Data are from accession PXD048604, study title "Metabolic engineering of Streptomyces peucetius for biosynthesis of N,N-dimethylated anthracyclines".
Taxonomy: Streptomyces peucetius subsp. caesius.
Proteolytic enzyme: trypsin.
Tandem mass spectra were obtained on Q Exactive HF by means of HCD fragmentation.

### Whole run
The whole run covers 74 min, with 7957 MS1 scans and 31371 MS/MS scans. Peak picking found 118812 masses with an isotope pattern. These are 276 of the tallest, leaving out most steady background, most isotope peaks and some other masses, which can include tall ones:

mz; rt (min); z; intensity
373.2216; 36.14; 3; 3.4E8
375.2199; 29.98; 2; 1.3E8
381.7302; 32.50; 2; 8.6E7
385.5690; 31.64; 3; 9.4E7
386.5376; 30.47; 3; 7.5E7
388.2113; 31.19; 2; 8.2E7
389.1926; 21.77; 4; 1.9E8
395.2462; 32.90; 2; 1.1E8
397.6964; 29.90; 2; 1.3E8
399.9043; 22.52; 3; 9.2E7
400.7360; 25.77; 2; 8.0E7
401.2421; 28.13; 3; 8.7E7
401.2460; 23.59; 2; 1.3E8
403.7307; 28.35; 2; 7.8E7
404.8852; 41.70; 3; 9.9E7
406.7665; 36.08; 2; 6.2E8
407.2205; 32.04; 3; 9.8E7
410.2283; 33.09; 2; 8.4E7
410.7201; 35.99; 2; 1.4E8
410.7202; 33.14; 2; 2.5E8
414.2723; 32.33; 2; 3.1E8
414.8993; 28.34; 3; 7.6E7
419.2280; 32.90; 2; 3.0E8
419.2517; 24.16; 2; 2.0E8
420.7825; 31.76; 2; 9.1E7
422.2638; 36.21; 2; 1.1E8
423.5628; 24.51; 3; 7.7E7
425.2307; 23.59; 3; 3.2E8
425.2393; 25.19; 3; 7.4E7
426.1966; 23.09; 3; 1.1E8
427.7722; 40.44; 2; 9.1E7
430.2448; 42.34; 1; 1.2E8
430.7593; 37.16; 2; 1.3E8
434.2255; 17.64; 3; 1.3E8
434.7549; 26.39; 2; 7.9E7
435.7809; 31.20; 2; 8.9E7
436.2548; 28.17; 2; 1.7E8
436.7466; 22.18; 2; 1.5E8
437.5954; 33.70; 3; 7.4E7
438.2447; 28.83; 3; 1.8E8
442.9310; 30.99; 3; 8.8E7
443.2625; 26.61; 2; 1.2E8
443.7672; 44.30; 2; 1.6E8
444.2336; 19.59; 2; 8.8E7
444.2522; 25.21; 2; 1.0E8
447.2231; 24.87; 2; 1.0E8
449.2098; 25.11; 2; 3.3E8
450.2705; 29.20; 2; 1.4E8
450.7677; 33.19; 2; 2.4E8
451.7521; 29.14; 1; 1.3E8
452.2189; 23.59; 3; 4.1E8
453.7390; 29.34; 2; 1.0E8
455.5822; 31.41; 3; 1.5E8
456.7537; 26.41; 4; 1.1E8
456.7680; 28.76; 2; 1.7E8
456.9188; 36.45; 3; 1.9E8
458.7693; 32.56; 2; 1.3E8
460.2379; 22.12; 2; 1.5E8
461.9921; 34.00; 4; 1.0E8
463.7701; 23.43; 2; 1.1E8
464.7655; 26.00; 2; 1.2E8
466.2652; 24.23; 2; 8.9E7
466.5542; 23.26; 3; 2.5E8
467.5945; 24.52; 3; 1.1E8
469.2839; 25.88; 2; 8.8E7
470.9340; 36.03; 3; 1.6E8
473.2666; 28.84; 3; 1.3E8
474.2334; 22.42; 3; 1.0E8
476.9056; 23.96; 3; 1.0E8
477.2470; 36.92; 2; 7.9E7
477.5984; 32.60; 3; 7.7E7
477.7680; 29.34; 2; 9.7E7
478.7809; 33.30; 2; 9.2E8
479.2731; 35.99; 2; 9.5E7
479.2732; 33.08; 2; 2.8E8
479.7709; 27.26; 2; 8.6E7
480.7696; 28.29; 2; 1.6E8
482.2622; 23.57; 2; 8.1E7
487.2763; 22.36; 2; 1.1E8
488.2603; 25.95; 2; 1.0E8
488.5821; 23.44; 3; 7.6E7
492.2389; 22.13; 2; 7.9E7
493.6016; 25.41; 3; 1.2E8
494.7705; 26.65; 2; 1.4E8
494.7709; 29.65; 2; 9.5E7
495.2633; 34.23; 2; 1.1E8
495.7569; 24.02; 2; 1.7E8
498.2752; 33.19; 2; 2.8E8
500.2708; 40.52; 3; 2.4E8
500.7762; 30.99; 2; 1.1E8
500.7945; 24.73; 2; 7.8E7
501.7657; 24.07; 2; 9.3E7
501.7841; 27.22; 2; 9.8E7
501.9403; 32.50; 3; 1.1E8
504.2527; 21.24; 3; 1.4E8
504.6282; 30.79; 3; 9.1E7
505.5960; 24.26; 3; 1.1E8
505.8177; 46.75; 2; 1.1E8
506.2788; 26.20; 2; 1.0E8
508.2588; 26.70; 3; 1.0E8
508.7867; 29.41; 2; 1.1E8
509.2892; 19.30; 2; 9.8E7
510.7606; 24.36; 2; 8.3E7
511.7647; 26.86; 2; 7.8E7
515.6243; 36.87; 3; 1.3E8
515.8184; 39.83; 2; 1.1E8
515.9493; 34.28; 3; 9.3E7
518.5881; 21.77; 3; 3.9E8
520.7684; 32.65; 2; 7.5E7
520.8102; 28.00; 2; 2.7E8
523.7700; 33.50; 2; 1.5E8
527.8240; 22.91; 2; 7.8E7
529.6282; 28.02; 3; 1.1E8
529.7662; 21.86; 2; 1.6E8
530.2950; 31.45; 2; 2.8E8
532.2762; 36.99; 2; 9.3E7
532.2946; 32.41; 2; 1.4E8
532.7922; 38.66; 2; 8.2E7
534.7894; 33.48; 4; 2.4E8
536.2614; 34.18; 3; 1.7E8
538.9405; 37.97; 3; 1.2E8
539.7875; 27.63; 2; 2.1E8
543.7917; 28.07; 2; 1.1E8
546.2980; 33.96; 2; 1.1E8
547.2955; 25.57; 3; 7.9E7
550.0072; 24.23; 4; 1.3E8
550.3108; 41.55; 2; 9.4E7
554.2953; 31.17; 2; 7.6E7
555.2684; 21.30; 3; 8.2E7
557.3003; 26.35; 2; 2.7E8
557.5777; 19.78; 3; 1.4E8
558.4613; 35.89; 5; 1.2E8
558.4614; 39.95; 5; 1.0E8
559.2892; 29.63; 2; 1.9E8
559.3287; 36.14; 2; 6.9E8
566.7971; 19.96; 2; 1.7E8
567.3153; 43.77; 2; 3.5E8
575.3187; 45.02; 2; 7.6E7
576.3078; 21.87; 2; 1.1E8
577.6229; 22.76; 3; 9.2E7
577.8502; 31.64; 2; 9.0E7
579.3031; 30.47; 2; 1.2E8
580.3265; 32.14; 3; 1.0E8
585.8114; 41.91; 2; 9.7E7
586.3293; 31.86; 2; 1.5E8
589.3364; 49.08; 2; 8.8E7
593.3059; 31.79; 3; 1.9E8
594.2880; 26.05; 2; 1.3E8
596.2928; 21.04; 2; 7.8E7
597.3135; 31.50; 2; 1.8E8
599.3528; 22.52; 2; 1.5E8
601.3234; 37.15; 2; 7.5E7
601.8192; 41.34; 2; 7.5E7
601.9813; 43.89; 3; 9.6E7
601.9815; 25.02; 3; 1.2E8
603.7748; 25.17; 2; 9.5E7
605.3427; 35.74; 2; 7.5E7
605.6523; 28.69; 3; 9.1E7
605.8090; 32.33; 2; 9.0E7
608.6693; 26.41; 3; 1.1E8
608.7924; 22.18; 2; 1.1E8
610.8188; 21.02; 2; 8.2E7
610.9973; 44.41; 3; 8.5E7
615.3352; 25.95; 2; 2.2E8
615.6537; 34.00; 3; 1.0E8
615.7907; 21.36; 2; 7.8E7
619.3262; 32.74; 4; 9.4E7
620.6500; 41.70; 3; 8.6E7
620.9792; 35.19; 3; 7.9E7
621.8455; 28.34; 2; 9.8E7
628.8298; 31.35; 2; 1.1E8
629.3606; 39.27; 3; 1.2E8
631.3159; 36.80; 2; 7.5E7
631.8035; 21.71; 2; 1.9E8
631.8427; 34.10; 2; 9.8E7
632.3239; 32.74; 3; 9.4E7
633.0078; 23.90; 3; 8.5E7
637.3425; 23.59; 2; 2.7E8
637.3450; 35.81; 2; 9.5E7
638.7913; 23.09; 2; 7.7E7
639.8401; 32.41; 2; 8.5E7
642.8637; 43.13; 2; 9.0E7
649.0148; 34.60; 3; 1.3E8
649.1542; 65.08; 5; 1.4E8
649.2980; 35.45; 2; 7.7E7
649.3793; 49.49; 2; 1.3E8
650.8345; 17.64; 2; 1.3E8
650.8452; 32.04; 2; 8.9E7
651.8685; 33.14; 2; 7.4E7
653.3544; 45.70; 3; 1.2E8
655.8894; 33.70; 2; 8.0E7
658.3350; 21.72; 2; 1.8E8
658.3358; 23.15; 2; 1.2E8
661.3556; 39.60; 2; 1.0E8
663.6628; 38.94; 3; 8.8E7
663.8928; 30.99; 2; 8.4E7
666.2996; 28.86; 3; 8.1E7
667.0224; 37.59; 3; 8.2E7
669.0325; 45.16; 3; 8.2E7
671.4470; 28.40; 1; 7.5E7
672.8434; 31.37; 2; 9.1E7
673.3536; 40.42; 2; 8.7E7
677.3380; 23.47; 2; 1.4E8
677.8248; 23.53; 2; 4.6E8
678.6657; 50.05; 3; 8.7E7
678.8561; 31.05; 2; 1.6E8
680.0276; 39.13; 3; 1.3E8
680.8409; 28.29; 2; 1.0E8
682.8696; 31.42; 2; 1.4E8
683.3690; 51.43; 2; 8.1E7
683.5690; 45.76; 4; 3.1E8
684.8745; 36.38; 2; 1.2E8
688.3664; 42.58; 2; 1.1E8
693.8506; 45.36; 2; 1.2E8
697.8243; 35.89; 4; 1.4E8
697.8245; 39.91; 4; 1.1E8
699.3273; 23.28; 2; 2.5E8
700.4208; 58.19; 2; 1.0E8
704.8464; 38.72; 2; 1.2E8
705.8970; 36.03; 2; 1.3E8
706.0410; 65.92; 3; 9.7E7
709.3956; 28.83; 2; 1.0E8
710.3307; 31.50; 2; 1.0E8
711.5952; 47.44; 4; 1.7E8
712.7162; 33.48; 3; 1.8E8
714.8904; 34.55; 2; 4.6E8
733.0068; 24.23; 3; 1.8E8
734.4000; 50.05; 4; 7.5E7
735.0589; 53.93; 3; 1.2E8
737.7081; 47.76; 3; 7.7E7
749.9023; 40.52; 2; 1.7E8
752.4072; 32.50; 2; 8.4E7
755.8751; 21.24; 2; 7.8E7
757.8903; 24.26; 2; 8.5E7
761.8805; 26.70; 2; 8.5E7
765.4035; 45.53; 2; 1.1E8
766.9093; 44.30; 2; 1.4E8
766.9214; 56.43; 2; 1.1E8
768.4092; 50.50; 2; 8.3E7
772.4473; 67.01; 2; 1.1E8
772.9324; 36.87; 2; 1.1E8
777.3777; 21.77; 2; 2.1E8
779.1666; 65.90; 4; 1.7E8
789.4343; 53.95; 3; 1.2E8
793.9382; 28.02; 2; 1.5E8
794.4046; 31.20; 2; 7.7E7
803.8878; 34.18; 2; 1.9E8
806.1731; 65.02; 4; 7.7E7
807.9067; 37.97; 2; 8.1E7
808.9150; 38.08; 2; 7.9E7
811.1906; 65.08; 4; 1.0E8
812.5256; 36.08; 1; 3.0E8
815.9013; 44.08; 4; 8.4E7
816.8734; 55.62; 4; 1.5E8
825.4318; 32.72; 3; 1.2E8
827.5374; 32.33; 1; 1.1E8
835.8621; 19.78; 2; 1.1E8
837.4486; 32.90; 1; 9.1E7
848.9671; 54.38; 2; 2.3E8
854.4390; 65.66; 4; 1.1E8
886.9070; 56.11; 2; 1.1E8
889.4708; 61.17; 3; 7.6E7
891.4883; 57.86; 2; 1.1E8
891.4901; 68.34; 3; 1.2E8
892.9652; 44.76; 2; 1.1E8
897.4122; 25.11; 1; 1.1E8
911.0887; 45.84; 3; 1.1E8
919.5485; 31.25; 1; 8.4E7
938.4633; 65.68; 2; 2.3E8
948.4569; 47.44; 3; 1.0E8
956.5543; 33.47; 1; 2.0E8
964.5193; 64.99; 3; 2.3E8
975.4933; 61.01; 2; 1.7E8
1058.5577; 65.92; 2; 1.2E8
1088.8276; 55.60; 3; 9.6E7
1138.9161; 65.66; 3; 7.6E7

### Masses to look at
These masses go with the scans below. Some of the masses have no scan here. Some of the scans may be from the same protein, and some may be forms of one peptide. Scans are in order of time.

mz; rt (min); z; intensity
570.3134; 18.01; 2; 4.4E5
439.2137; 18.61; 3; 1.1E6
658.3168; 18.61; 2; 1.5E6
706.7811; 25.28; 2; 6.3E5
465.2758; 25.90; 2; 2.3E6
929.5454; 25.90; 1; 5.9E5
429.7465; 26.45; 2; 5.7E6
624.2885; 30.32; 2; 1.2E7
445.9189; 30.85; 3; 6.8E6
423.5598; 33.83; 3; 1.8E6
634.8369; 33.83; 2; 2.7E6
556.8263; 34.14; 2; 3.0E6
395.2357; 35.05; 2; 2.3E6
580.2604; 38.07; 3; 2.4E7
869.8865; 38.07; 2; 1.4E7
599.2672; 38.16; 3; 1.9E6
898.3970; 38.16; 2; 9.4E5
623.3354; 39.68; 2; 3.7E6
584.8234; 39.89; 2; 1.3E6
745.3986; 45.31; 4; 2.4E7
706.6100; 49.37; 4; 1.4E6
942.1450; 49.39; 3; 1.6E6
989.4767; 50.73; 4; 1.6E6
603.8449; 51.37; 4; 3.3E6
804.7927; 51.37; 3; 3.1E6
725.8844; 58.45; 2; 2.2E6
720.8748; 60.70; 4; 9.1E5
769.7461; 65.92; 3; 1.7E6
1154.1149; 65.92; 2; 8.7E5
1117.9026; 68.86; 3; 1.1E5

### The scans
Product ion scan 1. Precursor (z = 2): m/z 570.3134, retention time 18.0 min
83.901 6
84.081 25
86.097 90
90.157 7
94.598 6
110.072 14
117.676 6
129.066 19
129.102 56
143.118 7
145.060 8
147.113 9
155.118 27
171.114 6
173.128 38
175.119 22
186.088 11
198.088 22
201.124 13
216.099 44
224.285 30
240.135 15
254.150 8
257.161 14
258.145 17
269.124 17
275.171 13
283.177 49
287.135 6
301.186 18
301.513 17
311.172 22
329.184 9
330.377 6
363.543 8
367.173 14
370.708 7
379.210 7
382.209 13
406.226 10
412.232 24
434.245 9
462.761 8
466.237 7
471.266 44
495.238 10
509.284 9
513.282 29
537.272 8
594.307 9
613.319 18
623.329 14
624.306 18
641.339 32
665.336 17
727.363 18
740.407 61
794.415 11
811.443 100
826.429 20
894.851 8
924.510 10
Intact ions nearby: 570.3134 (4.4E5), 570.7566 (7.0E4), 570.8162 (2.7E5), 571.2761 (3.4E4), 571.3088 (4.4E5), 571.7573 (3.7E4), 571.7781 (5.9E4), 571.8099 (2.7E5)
Annotation: immonium K-NH3 (84.08), immonium L/I (86.10), immonium H (110.07), b(2) (129.07), y(1)-H2O (129.10), int(AV-CO) (143.12), int(GS) (145.06), y(1) (147.11), int(AV) (171.11), int(SI-CO) (173.13), b(3)-H2O (198.09), int(SI) (201.12), b(3) (216.10), y(2)-H2O (257.16), y(2)-NH3 (258.15), y(2) (275.17), a(4) (301.19), b(4)-H2O (311.17), b(4) (329.18), int(QTH) (367.17), y(6)++ (370.71), b(5)-H2O (382.21), y(7)++ (406.23), y(3) (412.23), y(4) (513.28), y(5)-H2O (623.33), y(5)-NH3 (624.31), y(5) (641.34), y(6) (740.41), y(7)-NH3 (794.42), y(7) (811.44)
Potential peptides:
1. AGSIAVQTHQK, secure, 99%

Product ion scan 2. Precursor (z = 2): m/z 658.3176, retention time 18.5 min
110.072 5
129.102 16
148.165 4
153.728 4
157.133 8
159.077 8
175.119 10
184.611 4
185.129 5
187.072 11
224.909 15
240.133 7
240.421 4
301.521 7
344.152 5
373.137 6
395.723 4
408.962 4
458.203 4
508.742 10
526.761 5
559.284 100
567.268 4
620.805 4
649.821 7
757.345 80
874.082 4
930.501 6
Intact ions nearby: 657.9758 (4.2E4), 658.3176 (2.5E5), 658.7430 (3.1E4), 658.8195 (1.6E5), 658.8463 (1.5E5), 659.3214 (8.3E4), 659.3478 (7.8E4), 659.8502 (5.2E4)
Annotation: a(2) (157.13), b(2) (185.13), y(2)-H2O (187.07), y(3)-NH3 (344.15), int(DRGE) (458.20), y(9)++ (508.74), y(5) (559.28), b(11)++ (620.81), b(7) (757.35)
Potential peptides:
1. ALDRGEDPTREG, probable, 90%

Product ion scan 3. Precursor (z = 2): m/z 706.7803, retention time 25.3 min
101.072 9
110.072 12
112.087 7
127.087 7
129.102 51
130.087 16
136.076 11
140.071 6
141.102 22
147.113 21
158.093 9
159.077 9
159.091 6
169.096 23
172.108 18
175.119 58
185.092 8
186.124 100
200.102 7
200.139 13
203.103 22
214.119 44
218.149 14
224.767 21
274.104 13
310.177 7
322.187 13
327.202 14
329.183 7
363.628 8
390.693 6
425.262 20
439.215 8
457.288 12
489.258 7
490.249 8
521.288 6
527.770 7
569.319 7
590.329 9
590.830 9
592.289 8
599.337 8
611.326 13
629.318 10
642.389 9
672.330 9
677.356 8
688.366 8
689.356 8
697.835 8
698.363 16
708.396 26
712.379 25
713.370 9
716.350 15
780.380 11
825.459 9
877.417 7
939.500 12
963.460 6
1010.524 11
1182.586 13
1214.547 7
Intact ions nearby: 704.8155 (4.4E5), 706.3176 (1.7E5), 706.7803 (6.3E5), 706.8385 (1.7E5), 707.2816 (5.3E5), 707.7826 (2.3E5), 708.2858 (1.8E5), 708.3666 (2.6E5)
Annotation: no assignments
Potential peptides: unidentified

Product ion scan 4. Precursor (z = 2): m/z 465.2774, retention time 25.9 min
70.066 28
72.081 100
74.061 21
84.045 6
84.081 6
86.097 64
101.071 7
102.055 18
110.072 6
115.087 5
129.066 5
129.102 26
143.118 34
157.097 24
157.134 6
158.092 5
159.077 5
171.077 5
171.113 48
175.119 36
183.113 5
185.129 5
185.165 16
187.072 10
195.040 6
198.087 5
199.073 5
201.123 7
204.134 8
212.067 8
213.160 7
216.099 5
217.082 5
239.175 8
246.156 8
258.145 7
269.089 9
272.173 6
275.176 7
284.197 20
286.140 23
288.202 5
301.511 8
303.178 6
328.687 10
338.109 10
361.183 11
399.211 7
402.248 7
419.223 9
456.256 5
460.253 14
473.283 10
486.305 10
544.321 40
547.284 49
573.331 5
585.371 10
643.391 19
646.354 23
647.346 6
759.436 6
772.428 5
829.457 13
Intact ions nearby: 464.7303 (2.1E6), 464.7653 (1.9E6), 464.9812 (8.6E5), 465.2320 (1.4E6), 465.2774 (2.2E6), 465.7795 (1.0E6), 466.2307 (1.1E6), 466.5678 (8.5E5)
Annotation: immonium V (72.08), immonium K-NH3 (84.08), immonium L/I (86.10), int(GA-CO) (101.07), int(GA) (129.07), y(1)-H2O (129.10), a(2) (143.12), int(AL-CO) (157.13), int(AS) (159.08), b(2) (171.11), int(AL) (185.13), int(LV-CO) (185.17), int(GAS-H2O) (198.09), y(2) (204.13), int(LV) (213.16), int(GAS) (216.10), y(3)-NH3 (258.15), y(3) (275.18), b(3) (284.20), y(5) (419.22), y(7) (547.28), y(8) (646.35), y(9) (759.44)
Potential peptides:
1. VALVGASGAGK, secure, 99%
Apparently also in the isolation window: VGEVAANIR [z=2] - b(2) (157.10), y(1) (175.12), b(3) (286.14), y(2) (288.20), y(3) (402.25), y(4) (473.28), y(5) (544.32), y(6) (643.39), y(7) (772.43), y(8) (829.46)

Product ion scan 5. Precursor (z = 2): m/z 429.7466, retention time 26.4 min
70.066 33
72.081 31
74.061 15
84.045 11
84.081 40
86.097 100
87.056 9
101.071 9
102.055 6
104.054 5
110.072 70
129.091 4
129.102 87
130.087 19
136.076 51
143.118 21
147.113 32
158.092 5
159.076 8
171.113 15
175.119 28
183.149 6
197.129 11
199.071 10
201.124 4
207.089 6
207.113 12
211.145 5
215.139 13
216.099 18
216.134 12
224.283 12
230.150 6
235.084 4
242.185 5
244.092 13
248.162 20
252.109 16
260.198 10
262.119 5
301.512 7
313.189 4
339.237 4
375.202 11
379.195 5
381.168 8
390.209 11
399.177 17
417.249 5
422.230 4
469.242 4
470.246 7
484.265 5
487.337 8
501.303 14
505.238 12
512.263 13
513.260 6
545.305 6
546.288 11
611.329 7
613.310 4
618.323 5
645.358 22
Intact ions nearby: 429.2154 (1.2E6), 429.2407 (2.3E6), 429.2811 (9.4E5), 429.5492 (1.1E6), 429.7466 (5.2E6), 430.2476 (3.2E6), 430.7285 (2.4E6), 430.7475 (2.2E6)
Annotation: immonium V (72.08), immonium T (74.06), immonium K-NH3 (84.08), immonium L/I (86.10), immonium N (87.06), immonium H (110.07), y(1)-H2O (129.10), y(1)-NH3 (130.09), y(1) (147.11), y(2)-H2O (230.15), b(2)-NH3 (235.08), y(2) (248.16), b(2) (252.11), int(NFL) (375.20), b(3)-H2O (381.17), b(3) (399.18), a(4) (484.27), b(4) (512.26), b(5) (611.33)
Potential peptides:
1. HNFLVTK, secure, 99%

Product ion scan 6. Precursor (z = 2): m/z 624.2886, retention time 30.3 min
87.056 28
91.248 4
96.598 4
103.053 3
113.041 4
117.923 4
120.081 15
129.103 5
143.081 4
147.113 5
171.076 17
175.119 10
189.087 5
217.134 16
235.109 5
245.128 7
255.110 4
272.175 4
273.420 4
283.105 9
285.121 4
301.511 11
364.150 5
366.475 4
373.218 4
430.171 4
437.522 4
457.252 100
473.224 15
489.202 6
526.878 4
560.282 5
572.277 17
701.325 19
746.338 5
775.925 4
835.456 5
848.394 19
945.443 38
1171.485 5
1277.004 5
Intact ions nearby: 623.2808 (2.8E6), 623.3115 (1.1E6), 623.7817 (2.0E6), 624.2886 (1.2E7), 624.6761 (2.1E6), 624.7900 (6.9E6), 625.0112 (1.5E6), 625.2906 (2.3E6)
Annotation: immonium N (87.06), immonium F (120.08), b(2)-H2O (171.08), y(1) (175.12), b(2) (189.09), int(PF-CO) (217.13), int(PF) (245.13), b(3)-H2O (285.12), y(4) (457.25), y(8)++ (473.22), y(5) (572.28), y(6) (701.33), y(7) (848.39), y(8) (945.44)
Potential peptides:
1. STNPFEDPQGR, secure, 99%

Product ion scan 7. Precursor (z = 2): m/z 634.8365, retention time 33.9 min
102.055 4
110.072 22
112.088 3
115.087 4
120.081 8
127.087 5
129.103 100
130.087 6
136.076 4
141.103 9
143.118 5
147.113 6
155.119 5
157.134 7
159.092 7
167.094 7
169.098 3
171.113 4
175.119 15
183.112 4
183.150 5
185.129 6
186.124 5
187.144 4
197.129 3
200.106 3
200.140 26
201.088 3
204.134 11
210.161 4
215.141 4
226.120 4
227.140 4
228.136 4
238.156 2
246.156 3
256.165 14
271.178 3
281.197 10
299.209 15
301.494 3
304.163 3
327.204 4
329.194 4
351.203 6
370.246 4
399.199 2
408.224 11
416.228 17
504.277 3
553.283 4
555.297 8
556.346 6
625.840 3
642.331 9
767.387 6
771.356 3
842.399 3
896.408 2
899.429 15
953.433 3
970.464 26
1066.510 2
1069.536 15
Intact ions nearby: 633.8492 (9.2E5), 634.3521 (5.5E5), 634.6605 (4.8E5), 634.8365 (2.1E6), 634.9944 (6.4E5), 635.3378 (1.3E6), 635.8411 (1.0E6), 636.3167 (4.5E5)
Annotation: immonium E (102.06), immonium F (120.08), y(1)-H2O (129.10), y(1)-NH3 (130.09), y(1) (147.11), b(2)-NH3 (183.11), y(2)-H2O (186.12), b(2) (200.14), y(2) (204.13), int(VAG) (228.14), b(3)-H2O (281.20), b(3) (299.21), y(3) (351.20), b(4) (370.25), y(4) (408.22), y(5) (555.30), y(6) (642.33), y(8) (842.40), y(9) (899.43), y(10)-NH3 (953.43), y(10) (970.46), y(11) (1069.54)
Potential peptides:
1. AKVAGAESFGFGK, secure, 99%

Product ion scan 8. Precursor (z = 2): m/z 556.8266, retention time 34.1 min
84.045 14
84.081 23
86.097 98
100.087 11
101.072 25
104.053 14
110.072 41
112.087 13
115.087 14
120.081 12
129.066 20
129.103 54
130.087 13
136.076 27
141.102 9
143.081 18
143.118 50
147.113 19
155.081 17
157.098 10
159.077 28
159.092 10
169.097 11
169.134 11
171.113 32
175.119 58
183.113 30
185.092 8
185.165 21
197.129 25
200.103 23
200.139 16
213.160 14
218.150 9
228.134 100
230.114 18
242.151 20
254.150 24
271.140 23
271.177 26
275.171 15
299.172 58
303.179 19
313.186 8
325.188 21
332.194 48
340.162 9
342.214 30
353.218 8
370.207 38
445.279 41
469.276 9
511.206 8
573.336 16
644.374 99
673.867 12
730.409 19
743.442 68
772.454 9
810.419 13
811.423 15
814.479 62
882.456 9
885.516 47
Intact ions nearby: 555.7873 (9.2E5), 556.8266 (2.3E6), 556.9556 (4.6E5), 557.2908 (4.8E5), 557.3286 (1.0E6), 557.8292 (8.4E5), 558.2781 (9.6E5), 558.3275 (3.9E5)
Annotation: immonium Q-NH3 (84.05), immonium K-NH3 (84.08), immonium L/I (86.10), a(2) (101.07), int(AA-CO) (115.09), b(2) (129.07), y(1)-H2O (129.10), y(1)-NH3 (130.09), int(AA) (143.08), int(VA-CO) (143.12), y(1) (147.11), int(GV) (157.10), int(VA) (171.11), int(AQ) (200.10), a(3) (200.14), y(2) (218.15), b(3) (228.13), int(QL) (242.15), a(4) (271.18), y(3) (275.17), b(4) (299.17), int(AQL) (313.19), y(4) (332.19), a(5) (342.21), b(5) (370.21), y(5) (445.28), b(6) (469.28), y(6) (573.34), y(7) (644.37), y(8) (743.44), y(9) (814.48), y(10) (885.52)
Potential peptides:
1. AGVAAVAQLGGAK, secure, 99%

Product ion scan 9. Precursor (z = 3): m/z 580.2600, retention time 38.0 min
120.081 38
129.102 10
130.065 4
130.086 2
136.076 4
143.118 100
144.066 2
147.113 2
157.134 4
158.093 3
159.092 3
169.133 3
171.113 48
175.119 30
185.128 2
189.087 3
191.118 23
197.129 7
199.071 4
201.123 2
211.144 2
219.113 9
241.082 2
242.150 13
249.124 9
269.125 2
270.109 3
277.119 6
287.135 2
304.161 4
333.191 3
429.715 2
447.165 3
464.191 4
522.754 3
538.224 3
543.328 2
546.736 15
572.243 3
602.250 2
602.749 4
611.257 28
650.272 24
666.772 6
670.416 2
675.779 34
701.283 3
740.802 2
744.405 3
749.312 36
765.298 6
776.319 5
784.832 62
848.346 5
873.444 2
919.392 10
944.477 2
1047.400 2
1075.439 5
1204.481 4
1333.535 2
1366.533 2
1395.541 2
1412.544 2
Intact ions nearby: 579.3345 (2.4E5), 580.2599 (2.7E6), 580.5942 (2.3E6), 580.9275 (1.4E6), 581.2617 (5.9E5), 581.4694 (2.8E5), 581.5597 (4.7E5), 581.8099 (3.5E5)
Annotation: immonium F (120.08), a(2) (143.12), int(LA-CO) (157.13), y(1)-NH3 (158.09), immonium W (159.09), b(2) (171.11), y(1) (175.12), int(LA) (185.13), int(AF-CO) (191.12), int(AF) (219.11), b(3) (242.15), int(FE-CO) (249.12), int(FE) (277.12), y(2)-NH3 (287.14), y(2) (304.16), y(3)-NH3 (447.17), y(3) (464.19), y(8)-NH3++ (538.22), y(8)++ (546.74), y(9)-H2O++ (602.25), y(9)-NH3++ (602.75), y(9)++ (611.26), y(4) (650.27), y(10)-H2O++ (666.77), y(10)++ (675.78), y(11)-NH3++ (740.80), y(11)++ (749.31), y(5) (765.30), y(12)-NH3++ (776.32), y(12)++ (784.83), y(8)-NH3 (1075.44), y(9)-NH3 (1204.48)
Potential peptides:
1. GLAFEEGNRDWC[Carbamidomethyl]ER, secure, 99%

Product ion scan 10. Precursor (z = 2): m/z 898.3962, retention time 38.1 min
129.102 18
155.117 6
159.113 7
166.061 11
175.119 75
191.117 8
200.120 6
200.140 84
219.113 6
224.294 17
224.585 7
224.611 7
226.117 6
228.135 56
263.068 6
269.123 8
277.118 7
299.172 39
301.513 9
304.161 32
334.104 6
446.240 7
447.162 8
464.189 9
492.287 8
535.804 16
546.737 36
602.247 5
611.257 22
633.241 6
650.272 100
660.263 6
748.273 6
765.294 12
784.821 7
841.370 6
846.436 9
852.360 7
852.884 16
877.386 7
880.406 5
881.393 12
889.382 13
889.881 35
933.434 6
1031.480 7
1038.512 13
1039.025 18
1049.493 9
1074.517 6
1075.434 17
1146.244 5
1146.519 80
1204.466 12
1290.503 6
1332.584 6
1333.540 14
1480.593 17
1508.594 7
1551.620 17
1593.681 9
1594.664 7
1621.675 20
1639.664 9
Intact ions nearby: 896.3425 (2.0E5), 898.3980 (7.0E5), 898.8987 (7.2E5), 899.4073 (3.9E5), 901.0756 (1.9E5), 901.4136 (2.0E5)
Against scan 9, the neutral mass is about 57.02 Da heavier. Recurring here: that scan's y(1), y(2), y(3), y(4), y(5), y(8)++ and y(9)++. Shifted by that mass: scan 9's b(2) to 228.14, b(3) to 299.17.
Annotation: y(1) (175.12), int(AF-CO) (191.12), a(2) (200.14), int(AF) (219.11), b(2) (228.14), int(FE) (277.12), b(3) (299.17), y(2) (304.16), b(4) (446.24), y(3)-NH3 (447.16), y(3) (464.19), y(8)++ (546.74), y(9)-H2O++ (602.25), y(9)++ (611.26), y(4)-NH3 (633.24), y(4) (650.27), y(5)-NH3 (748.27), y(5) (765.29), y(13)++ (841.37), precursor-H2O++ (889.38), precursor-NH3++ (889.88), b(9) (1031.48), y(8)-NH3 (1075.43), b(10) (1146.52), b(11) (1332.58), y(11)-NH3 (1480.59), y(12)-NH3 (1551.62), a(13) (1593.68), b(13) (1621.68)
Potential peptides:
1. [Carbamidomethyl]-GLAFEEGNRDWC[Carbamidomethyl]ER, probable, 90%

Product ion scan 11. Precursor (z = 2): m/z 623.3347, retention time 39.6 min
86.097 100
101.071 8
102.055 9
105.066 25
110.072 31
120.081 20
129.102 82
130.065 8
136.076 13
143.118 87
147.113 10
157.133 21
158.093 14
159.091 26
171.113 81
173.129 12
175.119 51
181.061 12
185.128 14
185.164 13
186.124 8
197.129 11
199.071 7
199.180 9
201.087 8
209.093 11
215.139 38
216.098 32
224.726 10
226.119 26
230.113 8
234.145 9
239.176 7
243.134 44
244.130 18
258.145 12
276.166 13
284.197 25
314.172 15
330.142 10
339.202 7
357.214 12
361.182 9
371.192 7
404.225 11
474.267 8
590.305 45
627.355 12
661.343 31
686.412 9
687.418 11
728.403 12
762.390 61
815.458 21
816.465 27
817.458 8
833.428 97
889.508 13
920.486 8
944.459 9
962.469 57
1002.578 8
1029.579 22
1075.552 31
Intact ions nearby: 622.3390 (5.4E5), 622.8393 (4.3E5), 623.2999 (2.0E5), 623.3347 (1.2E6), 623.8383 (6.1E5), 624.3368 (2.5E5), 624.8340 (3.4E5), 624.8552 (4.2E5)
Annotation: immonium L/I (86.10), immonium Q (101.07), immonium E (102.06), a(2) (143.12), y(1)-NH3 (158.09), immonium W (159.09), b(2) (171.11), y(1) (175.12), int(EA) (201.09), int(LE-CO) (215.14), int(ATA-H2O) (226.12), int(QT) (230.11), int(LE) (243.13), int(ATA) (244.13), y(2) (276.17), b(3) (284.20), int(LEA) (314.17), y(3) (404.23), y(4) (590.31), y(5) (661.34), y(6) (762.39), y(7) (833.43), y(8)-H2O (944.46), y(8) (962.47), y(9) (1075.55)
Potential peptides:
1. AVLEATAWQTR, secure, 99%

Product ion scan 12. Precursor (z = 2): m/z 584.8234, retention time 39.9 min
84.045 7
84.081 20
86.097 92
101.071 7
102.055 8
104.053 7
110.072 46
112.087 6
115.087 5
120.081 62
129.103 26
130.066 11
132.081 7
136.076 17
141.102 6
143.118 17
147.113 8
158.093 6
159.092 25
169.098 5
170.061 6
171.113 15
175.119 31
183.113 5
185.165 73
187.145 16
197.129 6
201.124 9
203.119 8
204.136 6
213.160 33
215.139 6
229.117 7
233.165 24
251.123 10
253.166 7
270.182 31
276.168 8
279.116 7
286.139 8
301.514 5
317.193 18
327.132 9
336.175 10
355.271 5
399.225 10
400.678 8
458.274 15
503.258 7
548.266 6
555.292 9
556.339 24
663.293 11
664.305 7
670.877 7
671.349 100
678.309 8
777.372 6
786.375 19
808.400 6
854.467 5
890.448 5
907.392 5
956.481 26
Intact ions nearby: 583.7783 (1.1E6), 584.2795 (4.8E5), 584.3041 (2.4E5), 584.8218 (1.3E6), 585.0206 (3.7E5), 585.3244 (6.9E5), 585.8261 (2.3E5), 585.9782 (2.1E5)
Annotation: immonium L/I (86.10), immonium R-NH3 (112.09), int(PA-CO) (141.10), int(LG-CO) (143.12), y(1)-NH3 (158.09), int(PA) (169.10), int(LG) (171.11), y(1) (175.12), a(2) (185.17), int(LD-CO) (201.12), b(2) (213.16), int(LD) (229.12), b(3) (270.18), int(GLD) (286.14), y(3) (317.19), y(7)++ (336.18), int(LGLD) (399.23), y(5) (503.26), y(7) (671.35), y(8) (786.38), y(10) (956.48)
Potential peptides:
1. VLGLDPAADAAR, secure, 99%

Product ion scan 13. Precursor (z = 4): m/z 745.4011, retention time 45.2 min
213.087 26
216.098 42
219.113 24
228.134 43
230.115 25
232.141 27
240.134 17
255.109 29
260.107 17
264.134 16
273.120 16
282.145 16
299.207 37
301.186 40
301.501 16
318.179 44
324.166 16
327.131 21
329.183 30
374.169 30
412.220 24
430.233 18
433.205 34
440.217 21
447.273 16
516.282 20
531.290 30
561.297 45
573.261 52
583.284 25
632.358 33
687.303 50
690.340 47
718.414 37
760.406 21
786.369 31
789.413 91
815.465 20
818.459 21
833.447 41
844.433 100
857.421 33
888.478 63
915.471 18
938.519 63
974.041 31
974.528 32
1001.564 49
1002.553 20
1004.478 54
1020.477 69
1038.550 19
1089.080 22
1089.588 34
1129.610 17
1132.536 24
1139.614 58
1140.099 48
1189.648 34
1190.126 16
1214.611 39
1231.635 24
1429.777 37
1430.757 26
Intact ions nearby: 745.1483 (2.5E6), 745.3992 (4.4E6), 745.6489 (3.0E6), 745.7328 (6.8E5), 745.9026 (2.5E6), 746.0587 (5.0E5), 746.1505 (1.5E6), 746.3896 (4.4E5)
Annotation: int(TGG) (216.10), int(GGI) (228.13), b(3)-H2O (255.11), b(3) (273.12), y(3) (318.18), int(HVS) (324.17), int(TGGI) (329.18), b(4) (374.17), y(4) (433.21), int(PIHV) (447.27), y(5) (561.30), b(7)-H2O (583.28), y(6) (690.34), y(7) (789.41), y(15)++ (833.45), y(8) (888.48), y(17)++ (938.52), y(18)++ (974.04), y(9) (1001.56), y(19)++ (1038.55), y(20)++ (1089.08), y(20)++ M+1 (1089.59), y(10) (1129.61), y(21)++ (1139.61), y(13) (1429.78)
Potential peptides:
1. GSQTGGIVTTEAPIHVSNVQLVVEKDGNK as its M+1 isotope, secure, 99%

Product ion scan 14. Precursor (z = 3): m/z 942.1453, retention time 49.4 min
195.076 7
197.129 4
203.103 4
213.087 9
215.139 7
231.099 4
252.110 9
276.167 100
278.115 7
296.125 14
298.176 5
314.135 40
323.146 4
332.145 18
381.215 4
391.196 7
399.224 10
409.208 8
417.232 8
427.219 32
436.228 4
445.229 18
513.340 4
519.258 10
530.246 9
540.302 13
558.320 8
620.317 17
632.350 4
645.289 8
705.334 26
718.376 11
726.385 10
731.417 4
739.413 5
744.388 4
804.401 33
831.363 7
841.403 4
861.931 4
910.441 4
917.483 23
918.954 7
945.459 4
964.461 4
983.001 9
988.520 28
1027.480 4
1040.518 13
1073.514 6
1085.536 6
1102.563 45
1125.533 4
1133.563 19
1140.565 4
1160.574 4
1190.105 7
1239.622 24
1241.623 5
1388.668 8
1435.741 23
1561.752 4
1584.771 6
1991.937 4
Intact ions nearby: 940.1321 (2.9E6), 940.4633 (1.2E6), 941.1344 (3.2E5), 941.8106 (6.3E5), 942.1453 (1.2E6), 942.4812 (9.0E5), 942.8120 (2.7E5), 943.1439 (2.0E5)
Annotation: int(PV) (197.13), a(2) (203.10), b(2)-H2O (213.09), int(TL) (215.14), b(2) (231.10), int(HN) (252.11), y(2) (276.17), b(3)-H2O (314.14), int(HNA) (323.15), b(3) (332.15), y(3) (391.20), a(4) (417.23), b(4)-H2O (427.22), int(HNAI) (436.23), b(4) (445.23), y(4) (519.26), b(5)-H2O (540.30), b(5) (558.32), y(10)++ (620.32), int(PVHNAI) (632.35), y(5) (705.33), y(12)++ (718.38), b(6)-H2O (726.39), b(6) (744.39), y(6) (804.40), b(7)-H2O (841.40), y(15)++ (861.93), y(16)-NH3++ (910.44), y(7) (917.48), y(16)++ (918.95), b(17)-NH3++ (945.46), y(17)++ (983.00), y(8) (988.52), y(18)++ (1040.52), y(9)-NH3 (1085.54), y(9) (1102.56), y(19)++ (1133.56), y(20)++ (1190.11), y(10) (1239.62), b(11)-H2O (1241.62), b(12) (1388.67), y(12) (1435.74), b(14) (1584.77)
Potential peptides:
1. ETTLLWDKNTGEPVHNAIVWQDTR as its M+1 isotope, uncertain, 50%
2. ETTLLWDKNTGEPVHNALVWQDTR as its M+1 isotope, uncertain, 50%

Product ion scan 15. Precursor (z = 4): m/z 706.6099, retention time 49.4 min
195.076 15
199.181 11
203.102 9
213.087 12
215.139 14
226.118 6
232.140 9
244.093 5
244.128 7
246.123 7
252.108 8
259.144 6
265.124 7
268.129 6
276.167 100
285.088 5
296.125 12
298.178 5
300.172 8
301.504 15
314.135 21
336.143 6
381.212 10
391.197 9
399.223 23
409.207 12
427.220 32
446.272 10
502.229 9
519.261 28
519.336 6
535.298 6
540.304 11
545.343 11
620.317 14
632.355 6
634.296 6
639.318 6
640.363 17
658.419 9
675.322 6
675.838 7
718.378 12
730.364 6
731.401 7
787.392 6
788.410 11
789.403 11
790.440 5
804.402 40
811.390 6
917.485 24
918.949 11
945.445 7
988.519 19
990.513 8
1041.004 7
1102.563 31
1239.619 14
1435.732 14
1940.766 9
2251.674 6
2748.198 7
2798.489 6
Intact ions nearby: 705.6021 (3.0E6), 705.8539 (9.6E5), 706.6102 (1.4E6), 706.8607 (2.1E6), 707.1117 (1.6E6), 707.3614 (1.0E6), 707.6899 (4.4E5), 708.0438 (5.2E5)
Annotation: a(2) (203.10), b(2)-H2O (213.09), int(TL) (215.14), int(QD) (244.09), int(DK) (244.13), int(HN) (252.11), y(2)-NH3 (259.14), y(2) (276.17), int(LW) (300.17), b(3)-H2O (314.14), y(3) (391.20), b(4)-H2O (427.22), y(4)-NH3 (502.23), y(4) (519.26), b(5)-H2O (540.30), y(10)++ (620.32), int(PVHNAI) (632.36), y(12)++ (718.38), y(6) (804.40), y(7) (917.49), y(16)++ (918.95), b(17)-NH3++ (945.45), y(8) (988.52), y(9) (1102.56), y(10) (1239.62), y(12) (1435.73)
Potential peptides:
1. ETTLLWDKNTGEPVHNAIVWQDTR, favoured, 65%
2. ETTLLWDKNTGEPVHNALVWQDTR, outside chance, 25%

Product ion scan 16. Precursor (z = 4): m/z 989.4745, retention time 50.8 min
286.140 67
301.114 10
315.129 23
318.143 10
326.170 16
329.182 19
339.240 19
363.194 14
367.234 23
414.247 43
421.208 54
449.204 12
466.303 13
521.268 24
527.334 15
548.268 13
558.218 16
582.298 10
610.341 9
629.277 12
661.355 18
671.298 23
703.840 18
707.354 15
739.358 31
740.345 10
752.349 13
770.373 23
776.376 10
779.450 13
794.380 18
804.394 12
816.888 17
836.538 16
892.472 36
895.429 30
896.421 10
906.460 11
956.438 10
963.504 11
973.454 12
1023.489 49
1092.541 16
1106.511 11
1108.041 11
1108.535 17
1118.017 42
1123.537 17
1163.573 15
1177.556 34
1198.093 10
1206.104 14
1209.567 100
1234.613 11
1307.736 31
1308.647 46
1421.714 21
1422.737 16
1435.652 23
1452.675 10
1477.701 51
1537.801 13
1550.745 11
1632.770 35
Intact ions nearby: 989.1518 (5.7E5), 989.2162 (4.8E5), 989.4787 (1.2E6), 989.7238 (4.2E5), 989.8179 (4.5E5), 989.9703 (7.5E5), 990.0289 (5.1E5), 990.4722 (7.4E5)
Annotation: int(VEG) (286.14), int(AAGD) (315.13), int(PDL) (326.17), b(11)++ (582.30), y(5) (610.34), int(PDLTSD) (629.28), b(14)++ (703.84), b(15)++ (739.36), y(8) (892.47), b(9) (906.46), y(9) (963.50), b(10) (1092.54), y(10)-NH3 (1106.51), y(21)++ (1118.02), y(10) (1123.54), b(11) (1163.57), b(12) (1234.61), b(15) (1477.70)
Potential peptides:
1. LAVEGVEHAWAAGDAAAVPDLTSDEPGAEC[Carbamidomethyl]APNAQHAVR as its M+2 isotope, probable, 90%

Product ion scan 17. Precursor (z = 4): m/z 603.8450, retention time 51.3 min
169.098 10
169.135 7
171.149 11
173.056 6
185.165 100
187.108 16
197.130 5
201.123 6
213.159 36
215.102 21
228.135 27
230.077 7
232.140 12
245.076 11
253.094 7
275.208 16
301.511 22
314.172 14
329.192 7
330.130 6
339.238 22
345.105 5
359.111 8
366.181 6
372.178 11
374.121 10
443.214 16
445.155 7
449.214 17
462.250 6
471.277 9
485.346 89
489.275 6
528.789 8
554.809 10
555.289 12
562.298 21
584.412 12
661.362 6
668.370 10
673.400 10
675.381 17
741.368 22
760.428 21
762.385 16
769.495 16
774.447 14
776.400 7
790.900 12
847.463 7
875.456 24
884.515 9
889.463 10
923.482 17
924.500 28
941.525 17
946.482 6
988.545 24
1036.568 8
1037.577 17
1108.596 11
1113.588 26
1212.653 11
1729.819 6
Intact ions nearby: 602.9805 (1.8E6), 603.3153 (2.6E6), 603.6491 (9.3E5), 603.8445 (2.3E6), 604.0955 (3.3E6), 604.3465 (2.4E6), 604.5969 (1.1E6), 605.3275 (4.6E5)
Annotation: a(2) (185.17), b(2) (213.16), int(GN[Deamidated]G) (230.08), y(2) (275.21), int(VVD) (314.17), int(PLK) (339.24), int(GN[Deamidated]GD) (345.11), int(PVHD) (449.21), y(9)++ (471.28), y(4) (485.35), y(10)++ (528.79), int(PVHDI) (562.30), y(5) (584.41), int(PVHDII) (675.38), y(7) (769.50), y(8) (884.52), y(9)-NH3 (924.50), y(9) (941.53), y(11) (1113.59), y(12) (1212.65)
Potential peptides:
1. IVVDVPVHDIIVGN[Deamidated]GDGQVPLKK, probable, 90%

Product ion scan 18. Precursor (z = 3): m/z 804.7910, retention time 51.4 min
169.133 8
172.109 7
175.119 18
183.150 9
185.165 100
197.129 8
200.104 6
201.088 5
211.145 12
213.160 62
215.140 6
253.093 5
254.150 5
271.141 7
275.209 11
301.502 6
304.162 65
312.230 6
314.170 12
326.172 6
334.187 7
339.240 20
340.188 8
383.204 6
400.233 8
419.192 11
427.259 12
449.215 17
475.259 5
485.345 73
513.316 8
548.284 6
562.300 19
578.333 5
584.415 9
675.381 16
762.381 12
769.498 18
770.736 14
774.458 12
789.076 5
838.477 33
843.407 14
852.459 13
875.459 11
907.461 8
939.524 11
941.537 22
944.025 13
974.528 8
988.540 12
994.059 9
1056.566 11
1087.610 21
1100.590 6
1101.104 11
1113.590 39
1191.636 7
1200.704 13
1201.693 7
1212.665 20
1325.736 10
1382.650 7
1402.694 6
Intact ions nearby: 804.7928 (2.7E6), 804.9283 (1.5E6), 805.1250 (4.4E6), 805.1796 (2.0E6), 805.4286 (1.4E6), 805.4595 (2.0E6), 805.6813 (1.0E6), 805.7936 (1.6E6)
Same neutral mass as scan 17, at another charge and at about the same time. Shared peaks include scan 17's b(2), y(2), y(4), y(5), y(7), y(9), y(11) and y(12).
Annotation: int(VP-CO) (169.13), int(PL-CO) (183.15), a(2) (185.17), int(VP) (197.13), int(PL) (211.15), b(2) (213.16), int(HD) (253.09), y(2) (275.21), b(3) (312.23), int(VVD) (314.17), int(PVH) (334.19), int(PLK) (339.24), b(4) (427.26), int(PVHD) (449.22), y(4) (485.35), y(11)-H2O++ (548.28), int(PVHDI) (562.30), y(5) (584.42), int(PVHDII) (675.38), y(7) (769.50), y(9) (941.54), y(18)++ (944.03), b(9) (974.53), y(10) (1056.57), b(10) (1087.61), y(21)++ (1100.59), y(11) (1113.59), b(11) (1200.70), y(12) (1212.67), y(13) (1325.74)
Potential peptides:
1. IVVDVPVHDIIVGN[Deamidated]GDGQVPLKK, secure, 99%

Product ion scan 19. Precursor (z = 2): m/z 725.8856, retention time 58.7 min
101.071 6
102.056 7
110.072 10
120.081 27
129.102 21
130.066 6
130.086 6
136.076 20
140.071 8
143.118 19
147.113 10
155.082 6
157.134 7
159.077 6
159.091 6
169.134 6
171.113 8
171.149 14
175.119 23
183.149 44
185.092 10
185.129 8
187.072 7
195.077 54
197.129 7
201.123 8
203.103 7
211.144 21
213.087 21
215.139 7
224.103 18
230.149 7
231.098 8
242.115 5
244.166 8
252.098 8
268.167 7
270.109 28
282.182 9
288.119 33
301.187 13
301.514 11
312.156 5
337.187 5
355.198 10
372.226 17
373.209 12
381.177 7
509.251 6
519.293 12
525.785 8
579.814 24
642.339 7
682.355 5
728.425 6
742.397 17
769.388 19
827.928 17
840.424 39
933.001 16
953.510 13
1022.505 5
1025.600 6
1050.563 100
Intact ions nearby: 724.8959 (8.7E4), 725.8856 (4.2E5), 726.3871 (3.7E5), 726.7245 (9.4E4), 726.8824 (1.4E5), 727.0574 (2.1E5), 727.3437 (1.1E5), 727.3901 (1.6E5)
Annotation: a(1) (102.06), immonium F (120.08), y(1)-H2O (129.10), y(1)-NH3 (130.09), immonium Y (136.08), int(GL-CO) (143.12), y(1) (147.11), int(GP) (155.08), int(LA-CO) (157.13), int(TG) (159.08), int(GL) (171.11), int(LP-CO) (183.15), int(LA) (185.13), a(2) (203.10), int(LP) (211.14), b(2)-H2O (213.09), b(2) (231.10), y(2) (244.17), int(GLP) (268.17), b(3)-H2O (270.11), int(PLA) (282.18), b(3) (288.12), y(3) (301.19), y(4)-NH3 (355.20), y(4) (372.23), y(5) (519.29), y(10)++ (525.79), y(6) (682.36), y(7) (769.39), y(8) (840.42), y(9) (953.51), y(10) (1050.56)
Potential peptides:
1. ETGLPLASYFAGPK, secure, 99%

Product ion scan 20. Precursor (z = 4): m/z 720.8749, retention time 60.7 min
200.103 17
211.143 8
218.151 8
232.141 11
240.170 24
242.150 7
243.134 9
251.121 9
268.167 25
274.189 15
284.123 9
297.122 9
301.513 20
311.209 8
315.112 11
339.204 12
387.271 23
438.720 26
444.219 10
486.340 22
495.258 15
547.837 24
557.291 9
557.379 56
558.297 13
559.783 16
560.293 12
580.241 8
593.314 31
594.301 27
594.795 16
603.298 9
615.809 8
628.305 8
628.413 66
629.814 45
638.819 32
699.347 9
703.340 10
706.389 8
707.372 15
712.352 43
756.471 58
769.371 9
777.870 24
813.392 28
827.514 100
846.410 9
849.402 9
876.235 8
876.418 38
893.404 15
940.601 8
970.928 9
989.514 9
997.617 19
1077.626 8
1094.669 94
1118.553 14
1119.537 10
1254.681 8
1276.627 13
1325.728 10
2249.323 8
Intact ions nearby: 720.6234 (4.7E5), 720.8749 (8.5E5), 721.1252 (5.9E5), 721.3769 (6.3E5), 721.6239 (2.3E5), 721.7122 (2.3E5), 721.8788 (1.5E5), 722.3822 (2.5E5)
Annotation: int(AQ) (200.10), int(GIA) (242.15), int(IE) (243.13), int(PGI) (268.17), y(2) (274.19), int(EPG) (284.12), int(C[Carbamidomethyl]PG) (315.11), int(PGIA) (339.20), y(3) (387.27), b(8)++ (438.72), y(4) (486.34), b(9)++ (495.26), y(11)++ (547.84), y(5) (557.38), b(10)++ (559.78), b(5) (593.31), b(11)-H2O++ (594.30), b(11)++ (603.30), y(6) (628.41), b(12)-H2O++ (629.81), b(12)++ (638.82), b(13)-H2O++ (703.34), b(13)++ (712.35), y(7) (756.47), b(14)++ (777.87), b(15)++ (813.39), y(8) (827.51), b(16)++ (893.40), y(9) (940.60), b(9) (989.51), y(10) (997.62), y(11) (1094.67), b(10) (1118.55), b(12) (1276.63), y(13) (1325.73)
Potential peptides:
1. GHRIEPGEIESAFMAC[Carbamidomethyl]PGIAQAAVLVR as its M+1 isotope, secure, 99%

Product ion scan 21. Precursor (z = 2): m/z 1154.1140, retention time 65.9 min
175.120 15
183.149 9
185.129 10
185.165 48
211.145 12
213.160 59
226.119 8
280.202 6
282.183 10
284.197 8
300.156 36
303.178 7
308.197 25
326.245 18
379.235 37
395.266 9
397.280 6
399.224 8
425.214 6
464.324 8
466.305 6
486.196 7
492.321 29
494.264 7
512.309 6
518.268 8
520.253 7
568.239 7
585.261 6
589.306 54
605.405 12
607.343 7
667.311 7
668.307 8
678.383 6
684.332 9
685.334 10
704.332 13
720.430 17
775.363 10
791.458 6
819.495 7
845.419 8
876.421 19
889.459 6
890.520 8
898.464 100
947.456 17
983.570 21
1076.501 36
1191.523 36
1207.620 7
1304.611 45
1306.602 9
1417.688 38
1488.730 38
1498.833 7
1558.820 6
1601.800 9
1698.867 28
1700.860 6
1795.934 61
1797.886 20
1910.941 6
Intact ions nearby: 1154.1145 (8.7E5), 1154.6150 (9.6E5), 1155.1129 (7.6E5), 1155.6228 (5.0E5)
Annotation: y(1) (175.12), int(PI-CO) (183.15), int(LA) (185.13), a(2) (185.17), int(PI) (211.15), b(2) (213.16), int(PIA) (282.18), int(VLA) (284.20), int(LAD) (300.16), y(3) (303.18), int(PPI) (308.20), b(3) (326.25), int(PPIA) (379.24), int(PIAI) (395.27), b(4) (397.28), int(VLAD) (399.22), int(PPIAI) (492.32), b(5) (512.31), y(6) (518.27), y(7) (589.31), int(PPIAIL) (605.41), y(8) (704.33), y(9) (775.36), b(8) (819.50), y(10) (876.42), y(19)-H2O++ (889.46), y(19)++ (898.46), y(11) (947.46), y(12) (1076.50), y(13) (1191.52), y(14) (1304.61), y(15) (1417.69), y(16) (1488.73), y(17) (1601.80), y(18) (1698.87), y(19) (1795.93), y(20) (1910.94)
Potential peptides:
1. LVLADPPIAILDEATADAGSAGAR, secure, 99%

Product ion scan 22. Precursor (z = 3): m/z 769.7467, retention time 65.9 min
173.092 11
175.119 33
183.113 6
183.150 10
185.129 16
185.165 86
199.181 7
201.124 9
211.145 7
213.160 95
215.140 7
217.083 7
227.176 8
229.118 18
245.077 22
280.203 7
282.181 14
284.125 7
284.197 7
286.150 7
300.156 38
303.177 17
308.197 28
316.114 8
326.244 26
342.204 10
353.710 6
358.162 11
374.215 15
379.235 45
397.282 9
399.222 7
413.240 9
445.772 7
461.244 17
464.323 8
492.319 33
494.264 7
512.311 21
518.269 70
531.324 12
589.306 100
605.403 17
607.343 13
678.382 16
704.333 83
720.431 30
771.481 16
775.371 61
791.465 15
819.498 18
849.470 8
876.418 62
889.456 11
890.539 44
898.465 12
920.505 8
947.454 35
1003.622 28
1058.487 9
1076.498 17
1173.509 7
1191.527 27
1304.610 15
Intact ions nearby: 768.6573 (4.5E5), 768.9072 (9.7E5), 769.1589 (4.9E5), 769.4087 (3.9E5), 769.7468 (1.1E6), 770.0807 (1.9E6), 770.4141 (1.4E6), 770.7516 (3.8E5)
Same neutral mass as scan 21, at another charge and at about the same time. The peaks in common include that scan's y(8), y(9), y(10), y(11), y(12), y(13), y(14) and y(19)++.
Annotation: int(AT) (173.09), y(1) (175.12), int(PI-CO) (183.15), int(LA) (185.13), a(2) (185.17), int(IL-CO) (199.18), int(LD-CO) (201.12), int(PI) (211.15), b(2) (213.16), int(DE-CO) (217.08), int(IL) (227.18), int(LD) (229.12), int(DE) (245.08), int(PIA) (282.18), int(ADP) (284.13), int(VLA) (284.20), y(3)-NH3 (286.15), int(LAD) (300.16), y(3) (303.18), int(PPI) (308.20), int(DEA) (316.11), b(3) (326.24), int(ILD) (342.20), int(LDE) (358.16), y(4) (374.22), int(PPIA) (379.24), b(4) (397.28), int(VLAD) (399.22), int(AILD) (413.24), y(5) (461.24), int(PPIAI) (492.32), b(5) (512.31), y(6) (518.27), y(7) (589.31), int(PPIAIL) (605.40), y(8) (704.33), y(9) (775.37), b(8) (819.50), y(10) (876.42), y(19)-H2O++ (889.46), b(9) (890.54), y(19)++ (898.47), y(11) (947.45), b(10) (1003.62), y(12)-H2O (1058.49), y(12) (1076.50), y(13)-H2O (1173.51), y(13) (1191.53), y(14) (1304.61)
Potential peptides:
1. LVLADPPIAILDEATADAGSAGAR, secure, 99%

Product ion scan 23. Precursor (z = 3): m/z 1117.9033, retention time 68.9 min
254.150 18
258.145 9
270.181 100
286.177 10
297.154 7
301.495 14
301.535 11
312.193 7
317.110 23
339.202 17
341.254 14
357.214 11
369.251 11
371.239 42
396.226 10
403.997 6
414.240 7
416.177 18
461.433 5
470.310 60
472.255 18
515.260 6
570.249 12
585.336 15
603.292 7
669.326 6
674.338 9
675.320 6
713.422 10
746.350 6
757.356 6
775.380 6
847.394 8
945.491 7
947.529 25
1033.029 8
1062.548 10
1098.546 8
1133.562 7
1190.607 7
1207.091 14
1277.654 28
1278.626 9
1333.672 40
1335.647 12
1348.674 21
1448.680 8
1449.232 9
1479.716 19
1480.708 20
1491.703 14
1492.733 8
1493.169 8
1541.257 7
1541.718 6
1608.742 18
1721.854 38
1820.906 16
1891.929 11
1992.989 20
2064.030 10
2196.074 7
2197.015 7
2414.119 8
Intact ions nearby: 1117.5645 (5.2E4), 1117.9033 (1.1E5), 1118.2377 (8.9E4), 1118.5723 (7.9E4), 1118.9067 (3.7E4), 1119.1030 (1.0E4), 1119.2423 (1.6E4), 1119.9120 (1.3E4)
Annotation: int(PGV) (254.15), b(3) (270.18), int(VVS) (286.18), int(SGGD) (317.11), a(4) (341.25), y(6)++ (357.21), b(4) (369.25), y(3) (371.24), y(4) (470.31), int(PGVFA) (472.26), y(5) (585.34), int(PGVFAM) (603.29), y(6) (713.42), y(8) (947.53), y(9) (1062.55), y(21)++ (1133.56), y(10) (1190.61), y(22)++ (1207.09), y(11) (1277.65), y(25)++ (1333.67), y(12) (1348.67), y(13) (1479.72), y(13) M+1 (1480.71), y(29)++ (1491.70), y(30)++ (1541.26), y(14) (1608.74), y(15) (1721.85), y(16) (1820.91), y(17) (1891.93), y(18) (1992.99), y(19) (2064.03)
Potential peptides:
1. VAVVSGGDPGVFAMATAVLEMASQDAYKDVPVR as its M+1 isotope, secure, 99%

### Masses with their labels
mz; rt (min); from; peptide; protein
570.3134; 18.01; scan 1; AGSIAVQTHQK; -
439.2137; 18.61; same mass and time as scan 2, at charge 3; ALDRGEDPTREG; -
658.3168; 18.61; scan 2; ALDRGEDPTREG; -
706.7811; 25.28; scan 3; unknown; -
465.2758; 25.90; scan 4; VALVGASGAGK; ABC transporter ATP-binding protein/permease (A0ABY6IEK2)
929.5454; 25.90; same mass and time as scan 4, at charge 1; VALVGASGAGK; ABC transporter ATP-binding protein/permease (A0ABY6IEK2)
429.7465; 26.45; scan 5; HNFLVTK; -
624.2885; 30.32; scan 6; STNPFEDPQGR; -
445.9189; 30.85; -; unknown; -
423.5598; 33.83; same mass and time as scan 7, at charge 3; AKVAGAESFGFGK; -
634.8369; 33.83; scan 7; AKVAGAESFGFGK; -
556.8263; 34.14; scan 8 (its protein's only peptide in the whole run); AGVAAVAQLGGAK; dhaL (rests on one peptide)
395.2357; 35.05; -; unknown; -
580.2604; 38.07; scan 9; GLAFEEGNRDWC[Carbamidomethyl]ER; -
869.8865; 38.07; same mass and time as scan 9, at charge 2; GLAFEEGNRDWC[Carbamidomethyl]ER; -
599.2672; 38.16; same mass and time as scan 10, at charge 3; [Carbamidomethyl]-GLAFEEGNRDWC[Carbamidomethyl]ER; -
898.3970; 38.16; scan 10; [Carbamidomethyl]-GLAFEEGNRDWC[Carbamidomethyl]ER; -
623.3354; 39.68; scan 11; AVLEATAWQTR; glpK
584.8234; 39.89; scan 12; VLGLDPAADAAR; -
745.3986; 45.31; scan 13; GSQTGGIVTTEAPIHVSNVQLVVEKDGNK as its M+1 isotope; -
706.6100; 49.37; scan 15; ETTLLWDKNTGEPVHNAIVWQDTR (I or L uncertain); glpK
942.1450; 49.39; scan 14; ETTLLWDKNTGEPVHNAIVWQDTR as its M+1 isotope (I or L uncertain); glpK
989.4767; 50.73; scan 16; LAVEGVEHAWAAGDAAAVPDLTSDEPGAEC[Carbamidomethyl]APNAQHAVR as its M+2 isotope; -
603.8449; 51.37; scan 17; IVVDVPVHDIIVGN[Deamidated]GDGQVPLKK; -
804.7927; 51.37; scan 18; IVVDVPVHDIIVGN[Deamidated]GDGQVPLKK; -
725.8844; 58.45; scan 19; ETGLPLASYFAGPK; glpK
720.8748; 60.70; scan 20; GHRIEPGEIESAFMAC[Carbamidomethyl]PGIAQAAVLVR as its M+1 isotope; -
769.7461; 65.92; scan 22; LVLADPPIAILDEATADAGSAGAR; ABC transporter ATP-binding protein/permease (A0ABY6IEK2)
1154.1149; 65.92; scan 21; LVLADPPIAILDEATADAGSAGAR; ABC transporter ATP-binding protein/permease (A0ABY6IEK2)
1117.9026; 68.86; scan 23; VAVVSGGDPGVFAMATAVLEMASQDAYKDVPVR as its M+1 isotope; -

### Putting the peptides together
- Scans 4, 21 and 22: 2 peptides of ABC transporter ATP-binding protein/permease (OGH68_30840, A0ABY6IEK2). These scans cover residues 380-390 and 501-524 of its 613 residues.
- Scans 11, 14, 15 and 19: 3 peptides of Glycerol kinase (glpK, A0ABY6I5T2). These scans cover residues 89-112, 132-145 and 386-396 of its 508 residues.